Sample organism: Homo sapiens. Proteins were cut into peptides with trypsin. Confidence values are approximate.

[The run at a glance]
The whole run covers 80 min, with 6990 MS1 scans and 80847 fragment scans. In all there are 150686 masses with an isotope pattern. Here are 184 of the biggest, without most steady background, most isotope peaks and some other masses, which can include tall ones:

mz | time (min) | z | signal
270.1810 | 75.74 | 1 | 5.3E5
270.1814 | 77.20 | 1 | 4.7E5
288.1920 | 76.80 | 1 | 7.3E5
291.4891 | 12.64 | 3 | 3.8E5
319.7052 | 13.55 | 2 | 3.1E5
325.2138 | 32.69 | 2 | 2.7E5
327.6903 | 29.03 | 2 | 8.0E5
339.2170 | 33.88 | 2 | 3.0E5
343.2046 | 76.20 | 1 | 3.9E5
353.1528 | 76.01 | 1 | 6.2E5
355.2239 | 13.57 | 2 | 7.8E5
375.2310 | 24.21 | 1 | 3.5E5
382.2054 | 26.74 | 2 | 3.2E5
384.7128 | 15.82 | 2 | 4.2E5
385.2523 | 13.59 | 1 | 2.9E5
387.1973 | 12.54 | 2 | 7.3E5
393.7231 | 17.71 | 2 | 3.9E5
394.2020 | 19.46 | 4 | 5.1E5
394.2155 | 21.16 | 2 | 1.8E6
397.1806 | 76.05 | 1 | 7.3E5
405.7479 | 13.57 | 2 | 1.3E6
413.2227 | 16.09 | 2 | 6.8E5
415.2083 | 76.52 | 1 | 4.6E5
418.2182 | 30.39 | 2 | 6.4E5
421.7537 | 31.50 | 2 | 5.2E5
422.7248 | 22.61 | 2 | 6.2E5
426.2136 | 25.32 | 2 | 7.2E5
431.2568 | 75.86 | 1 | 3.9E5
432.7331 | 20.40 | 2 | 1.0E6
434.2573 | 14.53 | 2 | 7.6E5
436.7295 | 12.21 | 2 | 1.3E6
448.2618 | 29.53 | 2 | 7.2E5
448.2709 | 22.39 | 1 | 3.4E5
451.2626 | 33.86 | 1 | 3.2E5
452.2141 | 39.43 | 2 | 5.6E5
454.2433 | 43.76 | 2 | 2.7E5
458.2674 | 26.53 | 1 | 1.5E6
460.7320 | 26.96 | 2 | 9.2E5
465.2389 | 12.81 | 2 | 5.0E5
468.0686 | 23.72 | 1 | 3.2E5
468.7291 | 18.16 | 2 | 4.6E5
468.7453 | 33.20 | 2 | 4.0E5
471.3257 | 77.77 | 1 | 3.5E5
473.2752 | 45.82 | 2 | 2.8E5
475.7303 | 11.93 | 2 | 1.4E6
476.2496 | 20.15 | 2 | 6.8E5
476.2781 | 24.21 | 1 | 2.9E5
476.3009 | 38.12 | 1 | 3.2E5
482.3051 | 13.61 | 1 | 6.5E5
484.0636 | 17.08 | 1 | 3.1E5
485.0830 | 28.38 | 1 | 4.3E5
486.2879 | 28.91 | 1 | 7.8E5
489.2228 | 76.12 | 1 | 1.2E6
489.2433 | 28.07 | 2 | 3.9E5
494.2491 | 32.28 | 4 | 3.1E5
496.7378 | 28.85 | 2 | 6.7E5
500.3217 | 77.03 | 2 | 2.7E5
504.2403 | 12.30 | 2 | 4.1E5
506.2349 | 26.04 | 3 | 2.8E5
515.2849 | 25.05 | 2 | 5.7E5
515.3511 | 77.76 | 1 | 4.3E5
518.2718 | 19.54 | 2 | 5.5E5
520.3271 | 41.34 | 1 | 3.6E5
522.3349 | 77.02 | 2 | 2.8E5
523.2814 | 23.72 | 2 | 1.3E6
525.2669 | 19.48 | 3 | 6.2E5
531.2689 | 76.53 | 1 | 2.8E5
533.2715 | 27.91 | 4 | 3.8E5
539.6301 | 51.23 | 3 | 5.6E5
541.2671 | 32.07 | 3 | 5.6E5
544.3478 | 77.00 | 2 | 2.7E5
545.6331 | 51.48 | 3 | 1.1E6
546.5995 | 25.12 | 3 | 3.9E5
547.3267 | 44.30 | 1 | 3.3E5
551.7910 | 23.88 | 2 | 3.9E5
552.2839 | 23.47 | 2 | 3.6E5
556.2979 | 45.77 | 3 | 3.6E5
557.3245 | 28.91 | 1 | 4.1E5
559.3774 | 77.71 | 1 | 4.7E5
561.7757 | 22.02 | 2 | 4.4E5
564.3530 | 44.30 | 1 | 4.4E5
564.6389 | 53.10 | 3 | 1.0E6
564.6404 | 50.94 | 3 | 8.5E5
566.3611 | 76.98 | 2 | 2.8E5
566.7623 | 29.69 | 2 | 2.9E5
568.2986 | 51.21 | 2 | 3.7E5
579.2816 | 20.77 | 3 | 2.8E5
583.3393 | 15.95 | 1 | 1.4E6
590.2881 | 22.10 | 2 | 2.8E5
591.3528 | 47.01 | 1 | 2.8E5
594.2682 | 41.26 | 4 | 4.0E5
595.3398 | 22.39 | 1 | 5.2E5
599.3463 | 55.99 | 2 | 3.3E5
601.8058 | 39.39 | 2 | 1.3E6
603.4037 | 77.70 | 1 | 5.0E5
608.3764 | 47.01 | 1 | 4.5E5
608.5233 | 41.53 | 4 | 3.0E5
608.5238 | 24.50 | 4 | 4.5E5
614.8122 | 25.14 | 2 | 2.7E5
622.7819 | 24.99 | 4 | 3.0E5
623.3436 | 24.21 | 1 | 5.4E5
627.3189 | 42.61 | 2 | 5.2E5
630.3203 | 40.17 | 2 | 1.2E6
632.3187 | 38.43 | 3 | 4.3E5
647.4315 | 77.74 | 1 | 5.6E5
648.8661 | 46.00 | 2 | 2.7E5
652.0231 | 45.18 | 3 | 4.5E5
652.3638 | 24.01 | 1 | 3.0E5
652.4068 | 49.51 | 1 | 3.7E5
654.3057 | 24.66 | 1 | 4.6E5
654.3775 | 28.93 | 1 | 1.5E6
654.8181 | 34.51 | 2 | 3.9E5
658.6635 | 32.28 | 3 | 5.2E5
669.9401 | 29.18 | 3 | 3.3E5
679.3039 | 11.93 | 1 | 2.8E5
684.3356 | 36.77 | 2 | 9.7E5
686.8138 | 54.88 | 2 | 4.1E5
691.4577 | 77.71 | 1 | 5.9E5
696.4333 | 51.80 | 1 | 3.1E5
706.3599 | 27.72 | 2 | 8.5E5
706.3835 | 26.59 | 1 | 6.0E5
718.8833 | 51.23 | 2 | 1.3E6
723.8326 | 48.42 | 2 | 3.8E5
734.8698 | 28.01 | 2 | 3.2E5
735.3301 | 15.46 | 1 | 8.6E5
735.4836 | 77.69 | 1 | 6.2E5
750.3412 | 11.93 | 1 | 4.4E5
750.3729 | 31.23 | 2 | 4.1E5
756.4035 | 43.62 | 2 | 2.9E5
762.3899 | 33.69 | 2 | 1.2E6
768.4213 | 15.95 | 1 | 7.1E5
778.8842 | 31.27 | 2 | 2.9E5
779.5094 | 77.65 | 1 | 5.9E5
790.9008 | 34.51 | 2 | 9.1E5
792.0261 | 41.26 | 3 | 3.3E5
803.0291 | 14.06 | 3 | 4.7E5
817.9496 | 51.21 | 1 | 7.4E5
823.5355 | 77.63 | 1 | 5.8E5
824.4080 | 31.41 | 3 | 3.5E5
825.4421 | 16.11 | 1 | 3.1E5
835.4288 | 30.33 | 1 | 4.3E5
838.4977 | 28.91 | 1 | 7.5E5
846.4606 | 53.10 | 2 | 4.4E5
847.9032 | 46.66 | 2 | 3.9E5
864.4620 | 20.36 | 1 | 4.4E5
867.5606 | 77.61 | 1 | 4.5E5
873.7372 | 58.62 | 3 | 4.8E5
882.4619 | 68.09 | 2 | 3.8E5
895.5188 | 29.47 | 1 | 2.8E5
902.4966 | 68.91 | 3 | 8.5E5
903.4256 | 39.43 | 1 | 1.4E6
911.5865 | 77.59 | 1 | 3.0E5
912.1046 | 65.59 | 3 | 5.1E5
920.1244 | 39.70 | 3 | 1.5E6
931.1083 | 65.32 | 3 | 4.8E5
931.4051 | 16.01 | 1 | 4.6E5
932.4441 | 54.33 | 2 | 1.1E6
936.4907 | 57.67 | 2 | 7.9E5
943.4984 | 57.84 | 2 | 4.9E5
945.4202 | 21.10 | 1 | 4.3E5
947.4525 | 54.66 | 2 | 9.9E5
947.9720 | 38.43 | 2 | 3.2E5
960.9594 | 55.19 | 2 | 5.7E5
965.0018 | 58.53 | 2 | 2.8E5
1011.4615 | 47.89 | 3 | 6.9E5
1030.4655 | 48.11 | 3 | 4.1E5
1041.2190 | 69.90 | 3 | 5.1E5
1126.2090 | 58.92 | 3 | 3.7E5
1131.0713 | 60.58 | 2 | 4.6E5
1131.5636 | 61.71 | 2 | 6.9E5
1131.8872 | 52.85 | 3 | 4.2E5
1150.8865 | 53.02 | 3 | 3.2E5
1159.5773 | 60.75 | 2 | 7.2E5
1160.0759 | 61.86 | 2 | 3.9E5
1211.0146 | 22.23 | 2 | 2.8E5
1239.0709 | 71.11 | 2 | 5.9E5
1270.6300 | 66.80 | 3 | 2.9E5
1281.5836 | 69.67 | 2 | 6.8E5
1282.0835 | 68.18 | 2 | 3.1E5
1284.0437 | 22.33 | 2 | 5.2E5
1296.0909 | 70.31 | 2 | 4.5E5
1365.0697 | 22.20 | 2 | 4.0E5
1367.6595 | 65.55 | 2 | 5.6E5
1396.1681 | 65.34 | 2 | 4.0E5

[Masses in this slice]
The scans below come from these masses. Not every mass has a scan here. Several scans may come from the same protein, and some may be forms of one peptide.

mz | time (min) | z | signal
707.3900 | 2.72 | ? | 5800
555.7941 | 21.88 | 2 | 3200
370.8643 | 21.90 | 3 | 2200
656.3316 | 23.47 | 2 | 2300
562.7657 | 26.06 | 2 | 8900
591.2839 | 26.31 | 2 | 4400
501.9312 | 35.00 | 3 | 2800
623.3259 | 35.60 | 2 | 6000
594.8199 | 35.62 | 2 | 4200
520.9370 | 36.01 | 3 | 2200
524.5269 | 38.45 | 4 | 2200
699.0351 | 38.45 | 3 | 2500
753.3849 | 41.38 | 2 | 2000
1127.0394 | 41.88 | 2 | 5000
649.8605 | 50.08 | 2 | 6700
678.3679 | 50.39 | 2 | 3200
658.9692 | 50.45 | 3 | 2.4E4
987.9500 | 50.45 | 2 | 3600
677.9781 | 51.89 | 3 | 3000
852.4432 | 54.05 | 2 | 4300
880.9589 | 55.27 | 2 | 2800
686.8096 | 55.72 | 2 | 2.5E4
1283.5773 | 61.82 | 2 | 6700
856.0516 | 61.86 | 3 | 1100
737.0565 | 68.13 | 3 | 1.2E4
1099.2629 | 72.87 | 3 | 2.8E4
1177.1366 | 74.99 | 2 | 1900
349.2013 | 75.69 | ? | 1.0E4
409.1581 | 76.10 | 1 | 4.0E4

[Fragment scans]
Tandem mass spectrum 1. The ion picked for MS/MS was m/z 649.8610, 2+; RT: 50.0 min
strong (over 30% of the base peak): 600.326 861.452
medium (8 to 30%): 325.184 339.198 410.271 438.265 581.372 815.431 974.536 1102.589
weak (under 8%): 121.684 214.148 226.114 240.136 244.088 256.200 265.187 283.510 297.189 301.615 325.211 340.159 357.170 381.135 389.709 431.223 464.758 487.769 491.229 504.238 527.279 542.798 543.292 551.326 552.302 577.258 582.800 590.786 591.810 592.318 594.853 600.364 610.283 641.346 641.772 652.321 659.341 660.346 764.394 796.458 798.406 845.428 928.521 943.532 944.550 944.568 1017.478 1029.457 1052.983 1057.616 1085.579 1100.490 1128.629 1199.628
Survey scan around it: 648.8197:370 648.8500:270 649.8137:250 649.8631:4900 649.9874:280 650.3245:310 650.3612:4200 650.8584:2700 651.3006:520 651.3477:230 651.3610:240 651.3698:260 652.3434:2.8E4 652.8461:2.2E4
Fragment annotation: y6 764.394; y7 +P 861.452; y7 2+ 431.223; y8 +L 974.536; y8 2+ 487.769; y9 +Q 1102.589; y10 +P 1199.628; y10 2+ 600.326; b3 +VPQ 325.184; b4 +L 438.265; y9-NH3 1085.579; y9-H2O 2+ 542.798; y9-NH3 2+ 543.292; y10-NH3 2+ 591.810; a3 297.189; a4 410.271; precursor-NH3 2+ 641.346; internal PQ 226.114; internal PQL 339.198
Leading candidate: VPQLPITNFNR
Certainty: near certain, 98%
From: Filamin-C (FLNC, Q14315)

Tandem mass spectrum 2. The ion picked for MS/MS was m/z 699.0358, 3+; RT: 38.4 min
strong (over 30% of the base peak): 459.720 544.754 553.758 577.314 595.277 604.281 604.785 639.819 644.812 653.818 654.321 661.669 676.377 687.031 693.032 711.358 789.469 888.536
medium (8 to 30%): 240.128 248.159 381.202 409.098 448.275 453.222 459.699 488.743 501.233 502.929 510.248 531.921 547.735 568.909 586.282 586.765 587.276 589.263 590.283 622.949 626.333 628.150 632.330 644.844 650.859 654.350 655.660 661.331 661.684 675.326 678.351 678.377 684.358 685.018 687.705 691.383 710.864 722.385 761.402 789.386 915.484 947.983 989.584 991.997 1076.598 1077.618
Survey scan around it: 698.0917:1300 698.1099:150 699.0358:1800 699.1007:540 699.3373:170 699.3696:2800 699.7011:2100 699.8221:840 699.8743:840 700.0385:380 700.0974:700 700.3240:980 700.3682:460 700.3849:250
Fragment annotation: y2 +TK 248.159; y4 +TV 448.275; y5 +E 577.314; y6 +V 676.377; y7 +L 789.469; y8 +V 888.536; y9 +T 989.584; y10 +S 1076.598; y13 2+ +HET 722.385; y18 2+ 947.983; y18 3+ 632.330; b8 789.386; b9 2+ +E 459.720; b10 2+ +T 510.248; b11 2+ +S 553.758; b12 2+ +T 604.281; b13 2+ +V 653.818; y12-H2O 2+ 644.844; b3-H2O 240.128; b10-H2O 2+ 501.233; b11-H2O 2+ 544.754; b12-H2O 2+ 595.277; b13-H2O 2+ 644.812; b18-H2O 2+ 915.484; a8 761.402; precursor-H2O 3+ 693.032; b13 2+ M+1 654.321
Leading candidate: LSGGHSLHETSTVLVETVTK
Certainty: near certain, 99%
From: Filamin-C (FLNC, Q14315)

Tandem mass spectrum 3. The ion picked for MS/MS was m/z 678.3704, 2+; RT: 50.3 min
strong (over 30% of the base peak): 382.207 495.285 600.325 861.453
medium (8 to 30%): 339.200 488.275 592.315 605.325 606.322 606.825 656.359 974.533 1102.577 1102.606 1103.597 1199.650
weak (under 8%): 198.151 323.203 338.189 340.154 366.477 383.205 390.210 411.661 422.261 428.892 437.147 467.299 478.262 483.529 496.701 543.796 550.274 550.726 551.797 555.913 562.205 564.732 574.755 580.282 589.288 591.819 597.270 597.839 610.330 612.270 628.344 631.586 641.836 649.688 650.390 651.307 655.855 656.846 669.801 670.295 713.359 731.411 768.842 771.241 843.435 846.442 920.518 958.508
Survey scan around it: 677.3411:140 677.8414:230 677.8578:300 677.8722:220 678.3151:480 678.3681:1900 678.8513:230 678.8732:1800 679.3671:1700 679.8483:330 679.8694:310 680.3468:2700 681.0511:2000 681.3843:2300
Relative to scan 1, this peptide measures about 57.02 Da heavier. The peaks in common include scan 1's y7, y8, y9, y10 and y10 2+. Shifted by that mass: scan 1's b3 to 382.207, b4 to 495.285.
Fragment annotation: y4 550.274; y5 +T 651.307; y7 +PI 861.453; y8 +L 974.533; y9 +Q 1102.606; y9 2+ 551.797; y10 +P 1199.650; y10 2+ 600.325; b3 +[Carbamidomethyl]-VPQ 382.207; b4 +L 495.285; b8 920.518; y7-H2O 843.435; y10-NH3 2+ 591.819; b4-NH3 478.262; internal PQL 339.200; y10-NH3 2+ M+1 592.315
Leading candidate: [Carbamidomethyl]-VPQLPITNFNR
Certainty: very likely, 85%
From: Filamin-C (FLNC, Q14315)

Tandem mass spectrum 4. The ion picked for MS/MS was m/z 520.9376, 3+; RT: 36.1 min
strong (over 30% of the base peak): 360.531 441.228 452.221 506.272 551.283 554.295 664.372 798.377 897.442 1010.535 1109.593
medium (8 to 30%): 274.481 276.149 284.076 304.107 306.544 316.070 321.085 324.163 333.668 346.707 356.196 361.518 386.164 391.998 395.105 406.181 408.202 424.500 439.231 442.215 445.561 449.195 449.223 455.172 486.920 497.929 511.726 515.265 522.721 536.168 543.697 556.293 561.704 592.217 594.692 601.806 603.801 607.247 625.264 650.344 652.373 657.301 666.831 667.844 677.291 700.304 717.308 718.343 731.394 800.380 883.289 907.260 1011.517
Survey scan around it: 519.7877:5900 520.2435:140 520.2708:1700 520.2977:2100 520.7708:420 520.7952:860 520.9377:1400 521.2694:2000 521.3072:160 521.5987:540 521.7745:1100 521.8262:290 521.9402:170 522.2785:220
Fragment annotation: y3 +HER 441.228; y4 +I 554.295; y6 +DE 798.377; y7 +V 897.442; y7 2+ 449.223; y8 +I 1010.535; y9 +V 1109.593; b4 452.221; b5 +V 551.283; b5 2+ 276.149; b6 +I 664.372; y5-NH3 2+ 333.668; precursor-NH3 3+ 515.265; internal SHV 324.163
Leading candidate: [Carbamidomethyl]-GISHVIVDEIHER
Certainty: toss-up, 55%
Next best: GISH[Carbamidomethyl]VIVDEIHER [long shot, 15%]
Too few site-determining ions to place the modification firmly.
From: ATP-dependent RNA helicase A (DHX9, Q08211), if the peptide is right

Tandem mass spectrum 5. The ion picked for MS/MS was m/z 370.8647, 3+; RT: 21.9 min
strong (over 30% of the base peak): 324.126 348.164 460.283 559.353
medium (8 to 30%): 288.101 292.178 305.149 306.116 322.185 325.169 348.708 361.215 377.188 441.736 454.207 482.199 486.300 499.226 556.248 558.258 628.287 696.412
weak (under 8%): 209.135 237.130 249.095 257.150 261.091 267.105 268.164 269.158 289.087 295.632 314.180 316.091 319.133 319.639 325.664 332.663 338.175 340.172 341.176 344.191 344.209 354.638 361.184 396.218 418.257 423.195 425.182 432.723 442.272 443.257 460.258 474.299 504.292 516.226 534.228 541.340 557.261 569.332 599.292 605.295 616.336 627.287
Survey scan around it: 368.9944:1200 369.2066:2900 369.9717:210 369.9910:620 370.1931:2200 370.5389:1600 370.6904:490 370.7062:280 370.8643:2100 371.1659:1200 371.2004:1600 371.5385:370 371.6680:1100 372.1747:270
Fragment annotation: y3 +SVR 361.215; y4 +V 460.283; y5 +V 559.353; y6 +H 696.412; y6 2+ 348.708; y8 2+ +GE 441.736; y3-NH3 344.191; y4-H2O 442.272; y4-NH3 443.257; y5-H2O 541.340; b5-H2O 534.228; internal EH-H2O 249.095; internal EH 267.105; internal GEH-H2O 306.116; internal GEH 324.126; internal VGEH 423.195
Leading candidate: EVGEHVVSVR
Certainty: near certain, 99%
From: Filamin-C (FLNC, Q14315)

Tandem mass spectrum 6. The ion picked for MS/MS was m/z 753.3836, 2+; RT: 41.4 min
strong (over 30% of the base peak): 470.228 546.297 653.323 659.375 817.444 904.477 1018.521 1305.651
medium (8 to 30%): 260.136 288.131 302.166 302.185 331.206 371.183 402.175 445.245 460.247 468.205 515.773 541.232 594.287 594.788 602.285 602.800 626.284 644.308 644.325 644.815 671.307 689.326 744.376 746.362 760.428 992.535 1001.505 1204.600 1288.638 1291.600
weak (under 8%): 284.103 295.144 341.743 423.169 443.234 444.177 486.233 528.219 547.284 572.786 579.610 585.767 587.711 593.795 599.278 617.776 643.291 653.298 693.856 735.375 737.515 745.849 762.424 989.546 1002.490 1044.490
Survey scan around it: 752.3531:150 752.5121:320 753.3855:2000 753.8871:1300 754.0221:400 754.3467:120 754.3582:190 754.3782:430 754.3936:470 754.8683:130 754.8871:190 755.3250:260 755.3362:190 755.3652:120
Fragment annotation: y3 +GVR 331.206; y4 +N 445.245; y5 +T 546.297; y6 +L 659.375; y7 +T 760.428; y8 +G 817.444; y9 +S 904.477; y10 +N 1018.521; y11 +W 1204.600; y11 2+ 602.800; y12 +T 1305.651; y12 2+ 653.323; b3 +TVT 302.166; b5 +WN 602.285; b6 +S 689.326; y10-NH3 1001.505; y11-H2O 2+ 593.795; y11-NH3 2+ 594.287; y12-NH3 1288.638; y12-H2O 2+ 644.325; y12-NH3 2+ 644.815; y13-H2O 2+ 693.856; b4-H2O 470.228; b6-H2O 671.307; b10-NH3 1044.490; precursor-H2O 2+ 744.376; internal TW-CO 260.136; internal TW 288.131; internal TWN 402.175; y11-NH3 2+ M+1 594.788
Leading candidate: TVTWNSGTLTNGVR
Certainty: near certain, 99%

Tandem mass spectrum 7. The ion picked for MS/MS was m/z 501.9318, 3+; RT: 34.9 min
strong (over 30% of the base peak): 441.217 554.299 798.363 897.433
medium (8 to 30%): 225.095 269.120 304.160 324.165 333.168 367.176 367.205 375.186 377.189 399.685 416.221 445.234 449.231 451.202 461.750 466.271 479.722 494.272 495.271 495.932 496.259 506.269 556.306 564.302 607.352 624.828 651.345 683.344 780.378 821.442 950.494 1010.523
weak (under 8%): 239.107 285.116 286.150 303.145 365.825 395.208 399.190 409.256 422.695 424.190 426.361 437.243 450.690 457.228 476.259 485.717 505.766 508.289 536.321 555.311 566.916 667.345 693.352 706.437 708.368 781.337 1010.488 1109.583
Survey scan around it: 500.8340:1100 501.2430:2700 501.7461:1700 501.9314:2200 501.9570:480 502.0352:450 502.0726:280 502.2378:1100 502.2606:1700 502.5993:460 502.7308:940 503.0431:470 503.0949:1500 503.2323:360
Fragment annotation: y2 +ER 304.160; y3 +H 441.217; y4 +I 554.299; y5 +E 683.344; y6 +D 798.363; y6 2+ 399.685; y7 +V 897.433; y7 2+ 449.231; y8 +I 1010.523; y8 2+ 505.766; y9 +V 1109.583; y9 2+ 555.311; y10 3+ +H 416.221; y11 2+ +S 667.345; y11 3+ 445.234; b4 395.208; b5 +V 494.272; b6 +I 607.352; b7 +V 706.437; b8 +D 821.442; b9 +E 950.494; y2-H2O 286.150; y3-NH3 424.190; y5-H2O 2+ 333.168; y6-H2O 780.378; y6-NH3 781.337; b4-H2O 377.189; b5-H2O 476.259; a4 367.205; precursor-H2O 3+ 495.932; precursor-NH3 3+ 496.259; internal SHV 324.165; internal IVDE 457.228
Leading candidate: GISHVIVDEIHER
Certainty: near certain, 99%
From: ATP-dependent RNA helicase A (DHX9, Q08211)

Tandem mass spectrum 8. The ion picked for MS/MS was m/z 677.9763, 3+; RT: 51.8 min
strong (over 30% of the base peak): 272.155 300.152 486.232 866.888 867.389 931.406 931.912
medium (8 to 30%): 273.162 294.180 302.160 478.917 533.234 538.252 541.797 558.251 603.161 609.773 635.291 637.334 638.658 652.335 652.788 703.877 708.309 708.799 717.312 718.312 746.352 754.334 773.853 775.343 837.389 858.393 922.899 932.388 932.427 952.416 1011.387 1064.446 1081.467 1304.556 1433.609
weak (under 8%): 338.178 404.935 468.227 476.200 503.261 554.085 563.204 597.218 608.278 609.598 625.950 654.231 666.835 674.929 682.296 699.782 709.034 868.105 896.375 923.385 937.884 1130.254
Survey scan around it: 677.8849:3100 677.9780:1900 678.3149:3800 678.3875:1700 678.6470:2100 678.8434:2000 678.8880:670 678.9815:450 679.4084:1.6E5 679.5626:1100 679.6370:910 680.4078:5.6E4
Fragment annotation: y2 +FK 294.180; y4 +ED 538.252; y7 +ADI 837.389; y8 +D 952.416; y11 +SHQ 1304.556; y11 2+ 652.788; y12 +E 1433.609; y12 2+ 717.312; y13 2+ +L 773.853; y14 2+ +W 866.888; y15 2+ +E 931.406; b2 +[Carbamidomethyl]-IE 300.152; b3 +W 486.232; y12-H2O 2+ 708.309; y12-NH3 2+ 708.799; y14-NH3 2+ 858.393; y15-NH3 2+ 922.899; b3-H2O 468.227; b11-H2O 2+ 682.296; a2 272.155; internal EWLE 558.251; y14 2+ M+1 867.389; y15 2+ M+1 931.912
Leading candidate: [Carbamidomethyl]-IEWLESHQDADIEDFK
Certainty: likely, 80%
From: Endoplasmic reticulum chaperone BiP (HSPA5, P11021), if the peptide is right

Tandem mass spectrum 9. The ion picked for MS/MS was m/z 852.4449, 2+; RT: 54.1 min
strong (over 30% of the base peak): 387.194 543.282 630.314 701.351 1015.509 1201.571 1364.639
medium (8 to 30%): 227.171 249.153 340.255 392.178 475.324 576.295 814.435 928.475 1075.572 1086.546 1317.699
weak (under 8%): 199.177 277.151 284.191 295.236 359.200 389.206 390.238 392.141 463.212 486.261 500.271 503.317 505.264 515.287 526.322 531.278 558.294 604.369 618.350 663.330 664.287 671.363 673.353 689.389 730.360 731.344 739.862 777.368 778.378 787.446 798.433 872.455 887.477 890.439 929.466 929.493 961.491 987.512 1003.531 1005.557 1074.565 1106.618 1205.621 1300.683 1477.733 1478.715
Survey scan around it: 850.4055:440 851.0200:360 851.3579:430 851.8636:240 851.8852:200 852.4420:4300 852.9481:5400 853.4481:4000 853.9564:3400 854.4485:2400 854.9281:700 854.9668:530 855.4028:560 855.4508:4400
Fragment annotation: y3 +PSR 359.200; y5 +GV 515.287; y6 +D 630.314; y12 1201.571; y13 +Y 1364.639; y14 +I 1477.733; b2 +LL 227.171; b3 +I 340.255; b4 +Y 503.317; b10 1074.565; y14-H2O 2+ 730.360; b8-H2O 814.435; a2 199.177; a4 475.324; internal LIY 390.238
Leading candidate: LLIYGASNLEDGVPSR
Certainty: very likely, 90%

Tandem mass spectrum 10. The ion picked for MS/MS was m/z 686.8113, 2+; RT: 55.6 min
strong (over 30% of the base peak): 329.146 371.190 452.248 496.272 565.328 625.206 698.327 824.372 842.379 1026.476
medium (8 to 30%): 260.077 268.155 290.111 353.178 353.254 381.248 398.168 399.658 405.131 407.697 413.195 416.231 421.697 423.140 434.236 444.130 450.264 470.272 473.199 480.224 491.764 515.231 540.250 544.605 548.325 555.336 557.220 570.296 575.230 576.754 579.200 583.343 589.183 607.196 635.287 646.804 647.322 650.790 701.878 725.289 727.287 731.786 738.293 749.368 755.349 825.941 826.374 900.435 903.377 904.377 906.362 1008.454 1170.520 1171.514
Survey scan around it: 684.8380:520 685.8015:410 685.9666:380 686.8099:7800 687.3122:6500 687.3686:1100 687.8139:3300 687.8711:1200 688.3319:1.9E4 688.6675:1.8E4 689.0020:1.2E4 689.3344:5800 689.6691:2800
Fragment annotation: y2 +YF 329.146; y4 +GS 473.199; y8 903.377; y11 +PAV 1170.520; b4 371.190; b6 +VL 583.343; b9 +DSD 900.435; y3-H2O 398.168; b4-H2O 353.178; b5-H2O 452.248; b6-H2O 565.328; b11-H2O 1026.476; internal PAVL 381.248; internal PAVLD 496.272
Leading candidate: TTPAVLDSDGSYF
Certainty: near certain, 99%

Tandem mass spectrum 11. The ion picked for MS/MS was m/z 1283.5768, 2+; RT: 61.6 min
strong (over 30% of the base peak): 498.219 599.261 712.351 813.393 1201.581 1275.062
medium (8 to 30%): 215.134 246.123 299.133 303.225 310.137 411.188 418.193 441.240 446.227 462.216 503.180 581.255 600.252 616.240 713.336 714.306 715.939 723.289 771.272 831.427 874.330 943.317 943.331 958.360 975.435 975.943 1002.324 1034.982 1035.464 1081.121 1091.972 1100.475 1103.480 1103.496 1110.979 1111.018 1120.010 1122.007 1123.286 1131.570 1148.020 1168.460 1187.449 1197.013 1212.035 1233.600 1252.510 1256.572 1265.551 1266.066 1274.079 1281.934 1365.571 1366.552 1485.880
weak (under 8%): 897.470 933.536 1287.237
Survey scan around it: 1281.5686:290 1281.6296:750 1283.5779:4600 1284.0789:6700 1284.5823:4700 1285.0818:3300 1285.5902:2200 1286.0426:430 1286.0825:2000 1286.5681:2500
Fragment annotation: y2 +QY 310.137; y3 +T 411.188; y4 +S 498.219; y5 +T 599.261; y6 +L 712.351; y7 +T 813.393; y11 1201.581; b7 714.306; b8 +C[Carbamidomethyl] 874.330; b11 +TYN 1252.510; b12 +L 1365.571; y5-H2O 581.255; b9-NH3 958.360; precursor-NH3 2+ 1275.062; internal TSTQ 418.193
Leading candidate: TPQNSADC[Carbamidomethyl]TYNLSSTLTLTSTQY
Certainty: very likely, 90%

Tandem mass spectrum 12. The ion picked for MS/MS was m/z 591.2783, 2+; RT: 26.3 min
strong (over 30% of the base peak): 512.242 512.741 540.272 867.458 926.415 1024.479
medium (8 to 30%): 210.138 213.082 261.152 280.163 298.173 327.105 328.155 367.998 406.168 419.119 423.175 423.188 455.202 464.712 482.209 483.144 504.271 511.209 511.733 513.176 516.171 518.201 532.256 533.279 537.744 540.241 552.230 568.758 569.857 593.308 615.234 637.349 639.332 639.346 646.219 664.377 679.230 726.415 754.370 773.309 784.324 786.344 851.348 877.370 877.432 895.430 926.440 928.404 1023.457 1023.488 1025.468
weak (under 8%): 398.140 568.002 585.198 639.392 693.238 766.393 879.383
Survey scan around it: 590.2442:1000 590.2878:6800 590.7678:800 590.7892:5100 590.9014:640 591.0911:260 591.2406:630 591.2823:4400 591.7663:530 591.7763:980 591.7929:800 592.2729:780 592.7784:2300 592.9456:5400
Fragment annotation: y5 637.349; y6 +E 766.393; y7 +C[Carbamidomethyl] 926.440; y8 +P 1023.488; y8 2+ 512.242; b6 773.309; y7-NH3 2+ 455.202; b3-H2O 398.140; y8 2+ M+1 512.741
Leading candidate: [Carbamidomethyl]-TPC[Carbamidomethyl]EEVYVK
Certainty: very likely, 85%
From: Filamin-C (FLNC, Q14315)

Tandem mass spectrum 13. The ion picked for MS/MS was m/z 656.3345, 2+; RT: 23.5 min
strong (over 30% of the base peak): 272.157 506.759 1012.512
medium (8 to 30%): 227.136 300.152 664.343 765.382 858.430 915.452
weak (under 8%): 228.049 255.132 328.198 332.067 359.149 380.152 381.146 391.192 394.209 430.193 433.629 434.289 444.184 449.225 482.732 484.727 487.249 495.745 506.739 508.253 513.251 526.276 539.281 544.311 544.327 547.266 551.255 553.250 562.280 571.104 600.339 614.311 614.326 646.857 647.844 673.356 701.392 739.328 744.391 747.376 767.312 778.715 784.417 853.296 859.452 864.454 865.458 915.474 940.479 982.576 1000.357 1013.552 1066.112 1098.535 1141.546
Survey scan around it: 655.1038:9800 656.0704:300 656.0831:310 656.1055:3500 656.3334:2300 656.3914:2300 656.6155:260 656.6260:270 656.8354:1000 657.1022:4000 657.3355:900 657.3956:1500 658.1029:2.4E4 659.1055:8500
Fragment annotation: y5 544.311; y6 +E 673.356; y7 +A 744.391; y9 +GG 858.430; y10 +G 915.452; y11 +P 1012.512; y11 2+ 506.759; y12 +E 1141.546; b2 +[Carbamidomethyl]-LE 300.152; y3-NH3 328.198; y10-H2O 2+ 449.225; y12-H2O 2+ 562.280; a2 272.157
Leading candidate: [Carbamidomethyl]-LEPGGGAEAQAVR
Certainty: very likely, 85%
From: Filamin-C (FLNC, Q14315)

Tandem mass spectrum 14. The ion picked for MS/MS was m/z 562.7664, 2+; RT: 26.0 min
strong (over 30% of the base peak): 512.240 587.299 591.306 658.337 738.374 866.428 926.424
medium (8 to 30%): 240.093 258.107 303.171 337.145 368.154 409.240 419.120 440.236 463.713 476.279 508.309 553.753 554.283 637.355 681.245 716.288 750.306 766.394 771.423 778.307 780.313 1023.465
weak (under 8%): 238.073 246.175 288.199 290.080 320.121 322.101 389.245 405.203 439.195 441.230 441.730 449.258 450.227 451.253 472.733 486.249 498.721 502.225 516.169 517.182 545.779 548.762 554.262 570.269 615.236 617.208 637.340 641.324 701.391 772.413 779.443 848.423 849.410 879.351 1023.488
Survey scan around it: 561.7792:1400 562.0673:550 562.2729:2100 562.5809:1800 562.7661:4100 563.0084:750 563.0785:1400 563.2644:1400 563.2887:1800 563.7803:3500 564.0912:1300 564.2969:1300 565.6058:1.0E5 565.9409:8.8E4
Against scan 12, the neutral mass is about 57.02 Da lighter. Recurring here: scan 12's y5, y6, y7, y8 and y8 2+. Moved by the same mass: scan 12's b6 to 716.288.
Fragment annotation: y2 +VK 246.175; y3 +Y 409.240; y4 +V 508.309; y5 +E 637.355; y6 +E 766.394; y7 +C[Carbamidomethyl] 926.424; y7 2+ 463.713; y8 +P 1023.488; y8 2+ 512.240; b5 617.208; b6 +V 716.288; b7 +Y 879.351; precursor-H2O 2+ 553.753; precursor-NH3 2+ 554.262; internal C[Carbamidomethyl]EE 419.120; internal PC[Carbamidomethyl]EE 516.169; internal PC[Carbamidomethyl]EEV 615.236; internal PC[Carbamidomethyl]EEVY 778.307
Leading candidate: TPC[Carbamidomethyl]EEVYVK
Certainty: near certain, 99%
From: Filamin-C (FLNC, Q14315)
Further peaks fit a co-eluting peptide: EPQLAFHQR (2+, m/z 563.29): y3 440.236; y4 587.299; y5 658.337; y6 771.423

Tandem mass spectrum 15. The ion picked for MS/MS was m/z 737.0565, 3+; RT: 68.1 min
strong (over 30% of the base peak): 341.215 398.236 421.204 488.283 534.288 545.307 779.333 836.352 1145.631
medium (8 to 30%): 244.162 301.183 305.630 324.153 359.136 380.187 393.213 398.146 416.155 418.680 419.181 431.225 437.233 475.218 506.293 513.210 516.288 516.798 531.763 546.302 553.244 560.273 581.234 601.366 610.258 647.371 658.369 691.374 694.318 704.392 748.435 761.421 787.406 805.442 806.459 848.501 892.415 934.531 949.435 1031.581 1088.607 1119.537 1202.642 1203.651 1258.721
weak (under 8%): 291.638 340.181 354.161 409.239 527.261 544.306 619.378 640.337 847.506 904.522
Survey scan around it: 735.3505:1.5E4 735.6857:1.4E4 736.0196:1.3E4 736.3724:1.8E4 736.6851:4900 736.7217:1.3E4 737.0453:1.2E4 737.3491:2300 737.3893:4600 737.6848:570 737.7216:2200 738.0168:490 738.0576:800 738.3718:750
Fragment annotation: none
Leading candidate: unknown

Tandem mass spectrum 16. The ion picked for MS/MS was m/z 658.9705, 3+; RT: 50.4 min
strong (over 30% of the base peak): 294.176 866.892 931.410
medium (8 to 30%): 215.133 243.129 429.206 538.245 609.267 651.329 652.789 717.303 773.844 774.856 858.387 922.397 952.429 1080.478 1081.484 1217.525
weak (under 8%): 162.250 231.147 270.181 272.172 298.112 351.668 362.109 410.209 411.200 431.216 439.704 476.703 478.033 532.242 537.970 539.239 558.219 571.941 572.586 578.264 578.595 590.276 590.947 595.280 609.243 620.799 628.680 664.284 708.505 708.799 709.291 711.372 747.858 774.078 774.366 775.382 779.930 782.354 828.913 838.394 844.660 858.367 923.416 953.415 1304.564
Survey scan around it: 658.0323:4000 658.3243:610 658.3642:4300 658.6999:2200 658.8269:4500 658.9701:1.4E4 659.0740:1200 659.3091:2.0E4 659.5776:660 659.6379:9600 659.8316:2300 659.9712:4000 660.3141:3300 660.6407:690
Fragment annotation: y2 +FK 294.176; y4 +ED 538.245; y5 +I 651.329; y8 +DAD 952.429; y8 2+ 476.703; y9 +Q 1080.478; y10 +H 1217.525; y10 2+ 609.267; y11 +S 1304.564; y11 2+ 652.789; y12 2+ +E 717.303; y13 2+ +L 773.844; y14 2+ +W 866.892; y15 2+ +E 931.410; b2 +IE 243.129; b3 +W 429.206; y9-NH3 2+ 532.242; y12-NH3 2+ 708.799; y14-NH3 2+ 858.387; y15-H2O 2+ 922.397; b3-H2O 411.200; b13-H2O 2+ 774.856; a2 215.133; y9 M+1 1081.484
Leading candidate: IEWLESHQDADIEDFK
Certainty: near certain, 99%
From: Endoplasmic reticulum chaperone BiP (HSPA5, P11021)

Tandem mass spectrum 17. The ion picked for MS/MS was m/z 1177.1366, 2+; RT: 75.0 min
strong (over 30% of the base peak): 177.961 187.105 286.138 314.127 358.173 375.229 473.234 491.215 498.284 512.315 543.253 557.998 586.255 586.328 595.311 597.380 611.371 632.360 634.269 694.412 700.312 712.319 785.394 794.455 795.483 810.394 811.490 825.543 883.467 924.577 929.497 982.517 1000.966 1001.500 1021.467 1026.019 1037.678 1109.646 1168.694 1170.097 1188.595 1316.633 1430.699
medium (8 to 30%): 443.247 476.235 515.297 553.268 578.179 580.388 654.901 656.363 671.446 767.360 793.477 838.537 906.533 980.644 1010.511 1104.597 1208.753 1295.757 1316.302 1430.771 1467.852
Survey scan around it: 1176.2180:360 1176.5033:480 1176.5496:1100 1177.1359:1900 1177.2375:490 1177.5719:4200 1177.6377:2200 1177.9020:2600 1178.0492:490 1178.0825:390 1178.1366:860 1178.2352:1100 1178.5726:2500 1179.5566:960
Fragment annotation: y5 515.297; y6 +A 586.328; y9 +TLE 929.497; y12 +EEE 1316.633; b3 +DVA 286.138; b5 +LV 498.284; b6 +L 611.371; b8 +TV 811.490; b9 +L 924.577; b10 +L 1037.678; b12 +EE 1295.757; b7-H2O 694.412; b8-H2O 793.477; a2 187.105
Leading candidate: DVALVLTVLLEEETLEASVGPR
Certainty: very likely, 90%
From: Torsin-1A-interacting protein 2 (TOR1AIP2, Q8NFQ8)

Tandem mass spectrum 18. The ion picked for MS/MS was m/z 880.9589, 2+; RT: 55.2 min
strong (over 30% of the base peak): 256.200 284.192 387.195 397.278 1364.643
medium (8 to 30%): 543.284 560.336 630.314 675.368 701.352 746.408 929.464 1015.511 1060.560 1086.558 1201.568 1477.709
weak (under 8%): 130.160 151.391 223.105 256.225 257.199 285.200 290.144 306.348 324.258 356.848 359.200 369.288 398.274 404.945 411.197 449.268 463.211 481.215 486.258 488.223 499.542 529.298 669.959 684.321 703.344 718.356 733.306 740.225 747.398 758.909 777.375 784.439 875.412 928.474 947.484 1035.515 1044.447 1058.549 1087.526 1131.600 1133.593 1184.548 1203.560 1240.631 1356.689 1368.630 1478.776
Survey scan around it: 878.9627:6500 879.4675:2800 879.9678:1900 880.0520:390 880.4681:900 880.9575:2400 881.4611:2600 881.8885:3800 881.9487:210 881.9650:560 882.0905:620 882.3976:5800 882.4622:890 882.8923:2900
Fragment annotation: y3 +PSR 359.200; y6 +DGV 630.314; y12 1201.568; y13 +Y 1364.643; y14 +I 1477.709; b2 +[Carbamidomethyl]-LL 284.192; b3 +I 397.278; b4 +Y 560.336; b10 1131.600; y12-NH3 1184.548; a2 256.200; a3 369.288
Leading candidate: [Carbamidomethyl]-LLIYGASNLEDGVPSR
Certainty: toss-up, 40%

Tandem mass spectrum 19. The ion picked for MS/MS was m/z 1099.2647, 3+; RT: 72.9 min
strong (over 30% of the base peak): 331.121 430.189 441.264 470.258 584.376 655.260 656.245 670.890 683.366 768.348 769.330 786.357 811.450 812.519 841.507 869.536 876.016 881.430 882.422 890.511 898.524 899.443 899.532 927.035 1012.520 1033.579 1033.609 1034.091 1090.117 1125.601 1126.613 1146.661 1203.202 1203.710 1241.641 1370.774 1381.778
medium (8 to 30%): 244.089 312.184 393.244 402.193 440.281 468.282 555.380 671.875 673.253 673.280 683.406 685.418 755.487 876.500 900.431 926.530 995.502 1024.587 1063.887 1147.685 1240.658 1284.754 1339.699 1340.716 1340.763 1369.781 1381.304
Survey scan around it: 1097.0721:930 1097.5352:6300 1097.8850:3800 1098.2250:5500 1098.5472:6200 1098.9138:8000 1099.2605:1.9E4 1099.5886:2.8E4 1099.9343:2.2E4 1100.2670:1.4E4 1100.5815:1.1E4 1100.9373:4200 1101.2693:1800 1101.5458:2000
Fragment annotation: y11 1146.661; y26 2+ 1369.781; b3 +SEN 331.121; b4 +V 430.189; b6 +QD 673.280; b7 +L 786.357; b8 +L 899.443; b9 +L 1012.520; b10 +L 1125.601; b12 +DV 1339.699; y5-H2O 555.380; y8-H2O 899.532; y13-H2O 1370.774; b6-H2O 655.260; b6-NH3 656.245; b7-H2O 768.348; b7-NH3 769.330; b8-H2O 881.430; b8-NH3 882.422; b9-NH3 995.502; a4 402.193; internal LLDV 441.264; internal QDLL 470.258
Leading candidate: SENVQDLLLLDVTPLSLGIETAGGVM[Carbamidomethyl]TVLIK
Certainty: long shot, 35%
From: Heat shock cognate 71 kDa protein (HSPA8, P11142), if the peptide is right

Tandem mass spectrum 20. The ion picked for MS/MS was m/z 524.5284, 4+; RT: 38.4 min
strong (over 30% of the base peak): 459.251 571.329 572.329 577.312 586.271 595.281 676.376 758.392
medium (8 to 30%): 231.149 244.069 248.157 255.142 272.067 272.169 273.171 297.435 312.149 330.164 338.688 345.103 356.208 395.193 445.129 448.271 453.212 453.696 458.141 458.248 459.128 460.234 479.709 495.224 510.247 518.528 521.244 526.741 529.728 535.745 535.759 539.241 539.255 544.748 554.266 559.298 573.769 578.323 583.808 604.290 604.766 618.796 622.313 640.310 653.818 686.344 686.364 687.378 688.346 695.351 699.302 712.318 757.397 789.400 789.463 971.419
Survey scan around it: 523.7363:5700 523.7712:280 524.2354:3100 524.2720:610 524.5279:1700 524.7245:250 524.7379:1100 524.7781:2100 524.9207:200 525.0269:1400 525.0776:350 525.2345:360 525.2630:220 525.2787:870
The same neutral mass as scan 2, in a different charge state and at about the same time. Recurring here: that scan's b10 2+, b12 2+, b13 2+, y2, y4, y5, y6 and y7.
Fragment annotation: y2 +TK 248.157; y4 +TV 448.271; y5 +E 577.312; y6 +V 676.376; y6 2+ 338.688; y7 +L 789.463; b6 539.255; b8 +LH 789.400; b8 2+ 395.193; b10 2+ +ET 510.247; b12 2+ +ST 604.290; b13 2+ +V 653.818; y5-H2O 559.298; b6-H2O 521.244; b11-H2O 2+ 544.748; b12-H2O 2+ 595.281; internal VET 330.164
Leading candidate: LSGGHSLHETSTVLVETVTK
Certainty: very likely, 90%
From: Filamin-C (FLNC, Q14315)

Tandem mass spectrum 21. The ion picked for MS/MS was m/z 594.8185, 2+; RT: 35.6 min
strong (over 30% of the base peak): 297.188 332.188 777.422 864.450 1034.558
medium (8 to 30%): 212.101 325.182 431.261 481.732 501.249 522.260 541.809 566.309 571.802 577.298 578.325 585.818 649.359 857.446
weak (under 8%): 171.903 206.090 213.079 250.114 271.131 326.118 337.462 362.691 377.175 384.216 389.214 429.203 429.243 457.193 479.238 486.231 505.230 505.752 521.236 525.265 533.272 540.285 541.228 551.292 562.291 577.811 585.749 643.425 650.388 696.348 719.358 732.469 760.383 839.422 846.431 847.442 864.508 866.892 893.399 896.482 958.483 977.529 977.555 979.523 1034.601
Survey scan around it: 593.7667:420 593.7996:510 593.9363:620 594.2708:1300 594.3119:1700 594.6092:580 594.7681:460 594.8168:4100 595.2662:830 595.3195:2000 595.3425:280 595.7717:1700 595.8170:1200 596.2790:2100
Fragment annotation: y3 +GQK 332.188; y4 +V 431.261; y5 +F 578.325; y6 +A 649.359; y7 +Q 777.422; y7 2+ 389.214; y8 +S 864.450; y9 +L 977.529; y10 +G 1034.558; y11 2+ +P 566.309; b3 +GPG 212.101; b4 +L 325.182; b9 857.446; y7-NH3 760.383; y8-H2O 846.431; b6-H2O 522.260; b9-H2O 839.422; a4 297.188; precursor-H2O 2+ 585.818
Leading candidate: GPGLSQAFVGQK
Certainty: near certain, 99%
From: Filamin-C (FLNC, Q14315)

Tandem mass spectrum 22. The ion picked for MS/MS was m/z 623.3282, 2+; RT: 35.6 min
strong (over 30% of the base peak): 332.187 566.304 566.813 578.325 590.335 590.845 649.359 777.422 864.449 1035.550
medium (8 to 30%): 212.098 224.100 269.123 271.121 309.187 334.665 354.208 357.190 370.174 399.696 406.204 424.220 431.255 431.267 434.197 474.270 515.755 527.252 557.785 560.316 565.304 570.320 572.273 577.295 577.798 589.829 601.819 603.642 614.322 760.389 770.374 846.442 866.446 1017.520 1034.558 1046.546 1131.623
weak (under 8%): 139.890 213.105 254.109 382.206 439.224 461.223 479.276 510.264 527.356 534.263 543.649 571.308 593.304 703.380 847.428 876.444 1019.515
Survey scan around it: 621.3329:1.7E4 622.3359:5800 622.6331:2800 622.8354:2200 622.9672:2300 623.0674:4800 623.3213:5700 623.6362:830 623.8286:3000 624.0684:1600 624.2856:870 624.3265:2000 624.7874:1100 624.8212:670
Relative to scan 21, the neutral mass is about 57.02 Da heavier. Shared peaks include scan 21's y3, y4, y5, y6, y7, y8, y10 and y11 2+. Shifted by that mass: that scan's b3 to 269.123, b4 to 382.206.
Fragment annotation: y3 +GQK 332.187; y4 +V 431.267; y5 +F 578.325; y6 +A 649.359; y7 +Q 777.422; y8 +S 864.449; y10 +GL 1034.558; y11 +P 1131.623; y11 2+ 566.304; b2 +[Carbamidomethyl]-GP 212.098; b3 +G 269.123; b4 +L 382.206; y7-NH3 760.389; y8-H2O 846.442; y8-NH3 847.428; y8-NH3 2+ 424.220; y10-NH3 1017.520; y11-NH3 2+ 557.785; precursor-H2O 2+ 614.322; internal SQAF 434.197
Leading candidate: [Carbamidomethyl]-GPGLSQAFVGQK
Certainty: very likely, 85%
From: Filamin-C (FLNC, Q14315)

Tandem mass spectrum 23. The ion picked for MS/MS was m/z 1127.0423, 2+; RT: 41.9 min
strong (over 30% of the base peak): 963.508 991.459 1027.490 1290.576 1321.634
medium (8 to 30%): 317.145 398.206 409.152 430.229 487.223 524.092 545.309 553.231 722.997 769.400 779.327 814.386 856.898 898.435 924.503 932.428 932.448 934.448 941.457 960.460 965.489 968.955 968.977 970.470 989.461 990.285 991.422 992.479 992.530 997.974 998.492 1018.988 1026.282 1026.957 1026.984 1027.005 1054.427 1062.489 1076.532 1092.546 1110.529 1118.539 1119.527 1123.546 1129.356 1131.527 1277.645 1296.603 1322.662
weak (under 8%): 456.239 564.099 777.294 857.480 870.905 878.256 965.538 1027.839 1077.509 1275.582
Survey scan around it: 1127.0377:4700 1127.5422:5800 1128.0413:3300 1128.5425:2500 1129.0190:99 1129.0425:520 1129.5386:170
Fragment annotation: y4 317.145; y5 +L 430.229; y8 +PEL 769.400; y10 +PP 963.508; y11 +C[Carbamidomethyl] 1123.546; y13 +PT 1321.634; y19 2+ 991.459; y20 2+ +A 1026.984; y21 2+ +V 1076.532; b5 456.239; b9 932.448; b12 +PTC[Carbamidomethyl] 1290.576; b18 2+ 968.977; y18-NH3 2+ 934.448; b18-NH3 2+ 960.460; precursor-NH3 2+ 1118.539; y20 2+ M+1 1027.490
Leading candidate: TVAPSTC[Carbamidomethyl]SKPTC[Carbamidomethyl]PPPELLGGPS
Certainty: very likely, 90%

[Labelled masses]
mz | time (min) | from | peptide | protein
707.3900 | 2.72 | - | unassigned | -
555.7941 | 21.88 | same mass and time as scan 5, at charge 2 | EVGEHVVSVR | FLNC
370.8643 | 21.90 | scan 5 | EVGEHVVSVR | FLNC
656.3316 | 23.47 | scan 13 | [Carbamidomethyl]-LEPGGGAEAQAVR | FLNC
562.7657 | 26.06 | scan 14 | TPC[Carbamidomethyl]EEVYVK | FLNC
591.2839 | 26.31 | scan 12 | [Carbamidomethyl]-TPC[Carbamidomethyl]EEVYVK | FLNC
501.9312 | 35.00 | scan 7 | GISHVIVDEIHER | DHX9
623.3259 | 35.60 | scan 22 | [Carbamidomethyl]-GPGLSQAFVGQK | FLNC
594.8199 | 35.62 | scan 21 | GPGLSQAFVGQK | FLNC
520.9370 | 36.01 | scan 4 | [Carbamidomethyl]-GISHVIVDEIHER (uncertain) | DHX9, if the peptide is right
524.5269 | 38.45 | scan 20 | LSGGHSLHETSTVLVETVTK | FLNC
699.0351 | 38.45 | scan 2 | LSGGHSLHETSTVLVETVTK | FLNC
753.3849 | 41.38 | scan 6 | TVTWNSGTLTNGVR | -
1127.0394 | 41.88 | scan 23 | TVAPSTC[Carbamidomethyl]SKPTC[Carbamidomethyl]PPPELLGGPS | -
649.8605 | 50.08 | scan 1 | VPQLPITNFNR | FLNC
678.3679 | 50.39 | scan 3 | [Carbamidomethyl]-VPQLPITNFNR | FLNC
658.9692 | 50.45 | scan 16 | IEWLESHQDADIEDFK | HSPA5
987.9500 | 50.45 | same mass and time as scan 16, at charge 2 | IEWLESHQDADIEDFK | HSPA5
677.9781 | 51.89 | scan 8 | [Carbamidomethyl]-IEWLESHQDADIEDFK (uncertain) | HSPA5, if the peptide is right
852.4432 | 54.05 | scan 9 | LLIYGASNLEDGVPSR | -
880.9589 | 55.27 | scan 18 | [Carbamidomethyl]-LLIYGASNLEDGVPSR (only a guess) | -
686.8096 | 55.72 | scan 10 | TTPAVLDSDGSYF | -
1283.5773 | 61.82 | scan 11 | TPQNSADC[Carbamidomethyl]TYNLSSTLTLTSTQY | -
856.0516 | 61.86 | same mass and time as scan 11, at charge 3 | TPQNSADC[Carbamidomethyl]TYNLSSTLTLTSTQY | -
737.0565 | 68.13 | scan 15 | unassigned | -
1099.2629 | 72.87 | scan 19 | SENVQDLLLLDVTPLSLGIETAGGVM[Carbamidomethyl]TVLIK (only a guess) | HSPA8, if the peptide is right
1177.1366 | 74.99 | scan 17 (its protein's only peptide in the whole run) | DVALVLTVLLEEETLEASVGPR | TOR1AIP2 (rests on one peptide)
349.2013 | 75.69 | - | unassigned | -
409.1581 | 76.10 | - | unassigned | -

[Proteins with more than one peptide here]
- Scans 1, 2, 3, 5, 12, 13, 14, 20, 21 and 22: 6 peptides of Filamin-C (FLNC, Q14315). These scans cover residues 173-183, 1015-1027, 2009-2018, 2597-2616, 2642-2653 and 2677-2685 of its 2725 residues.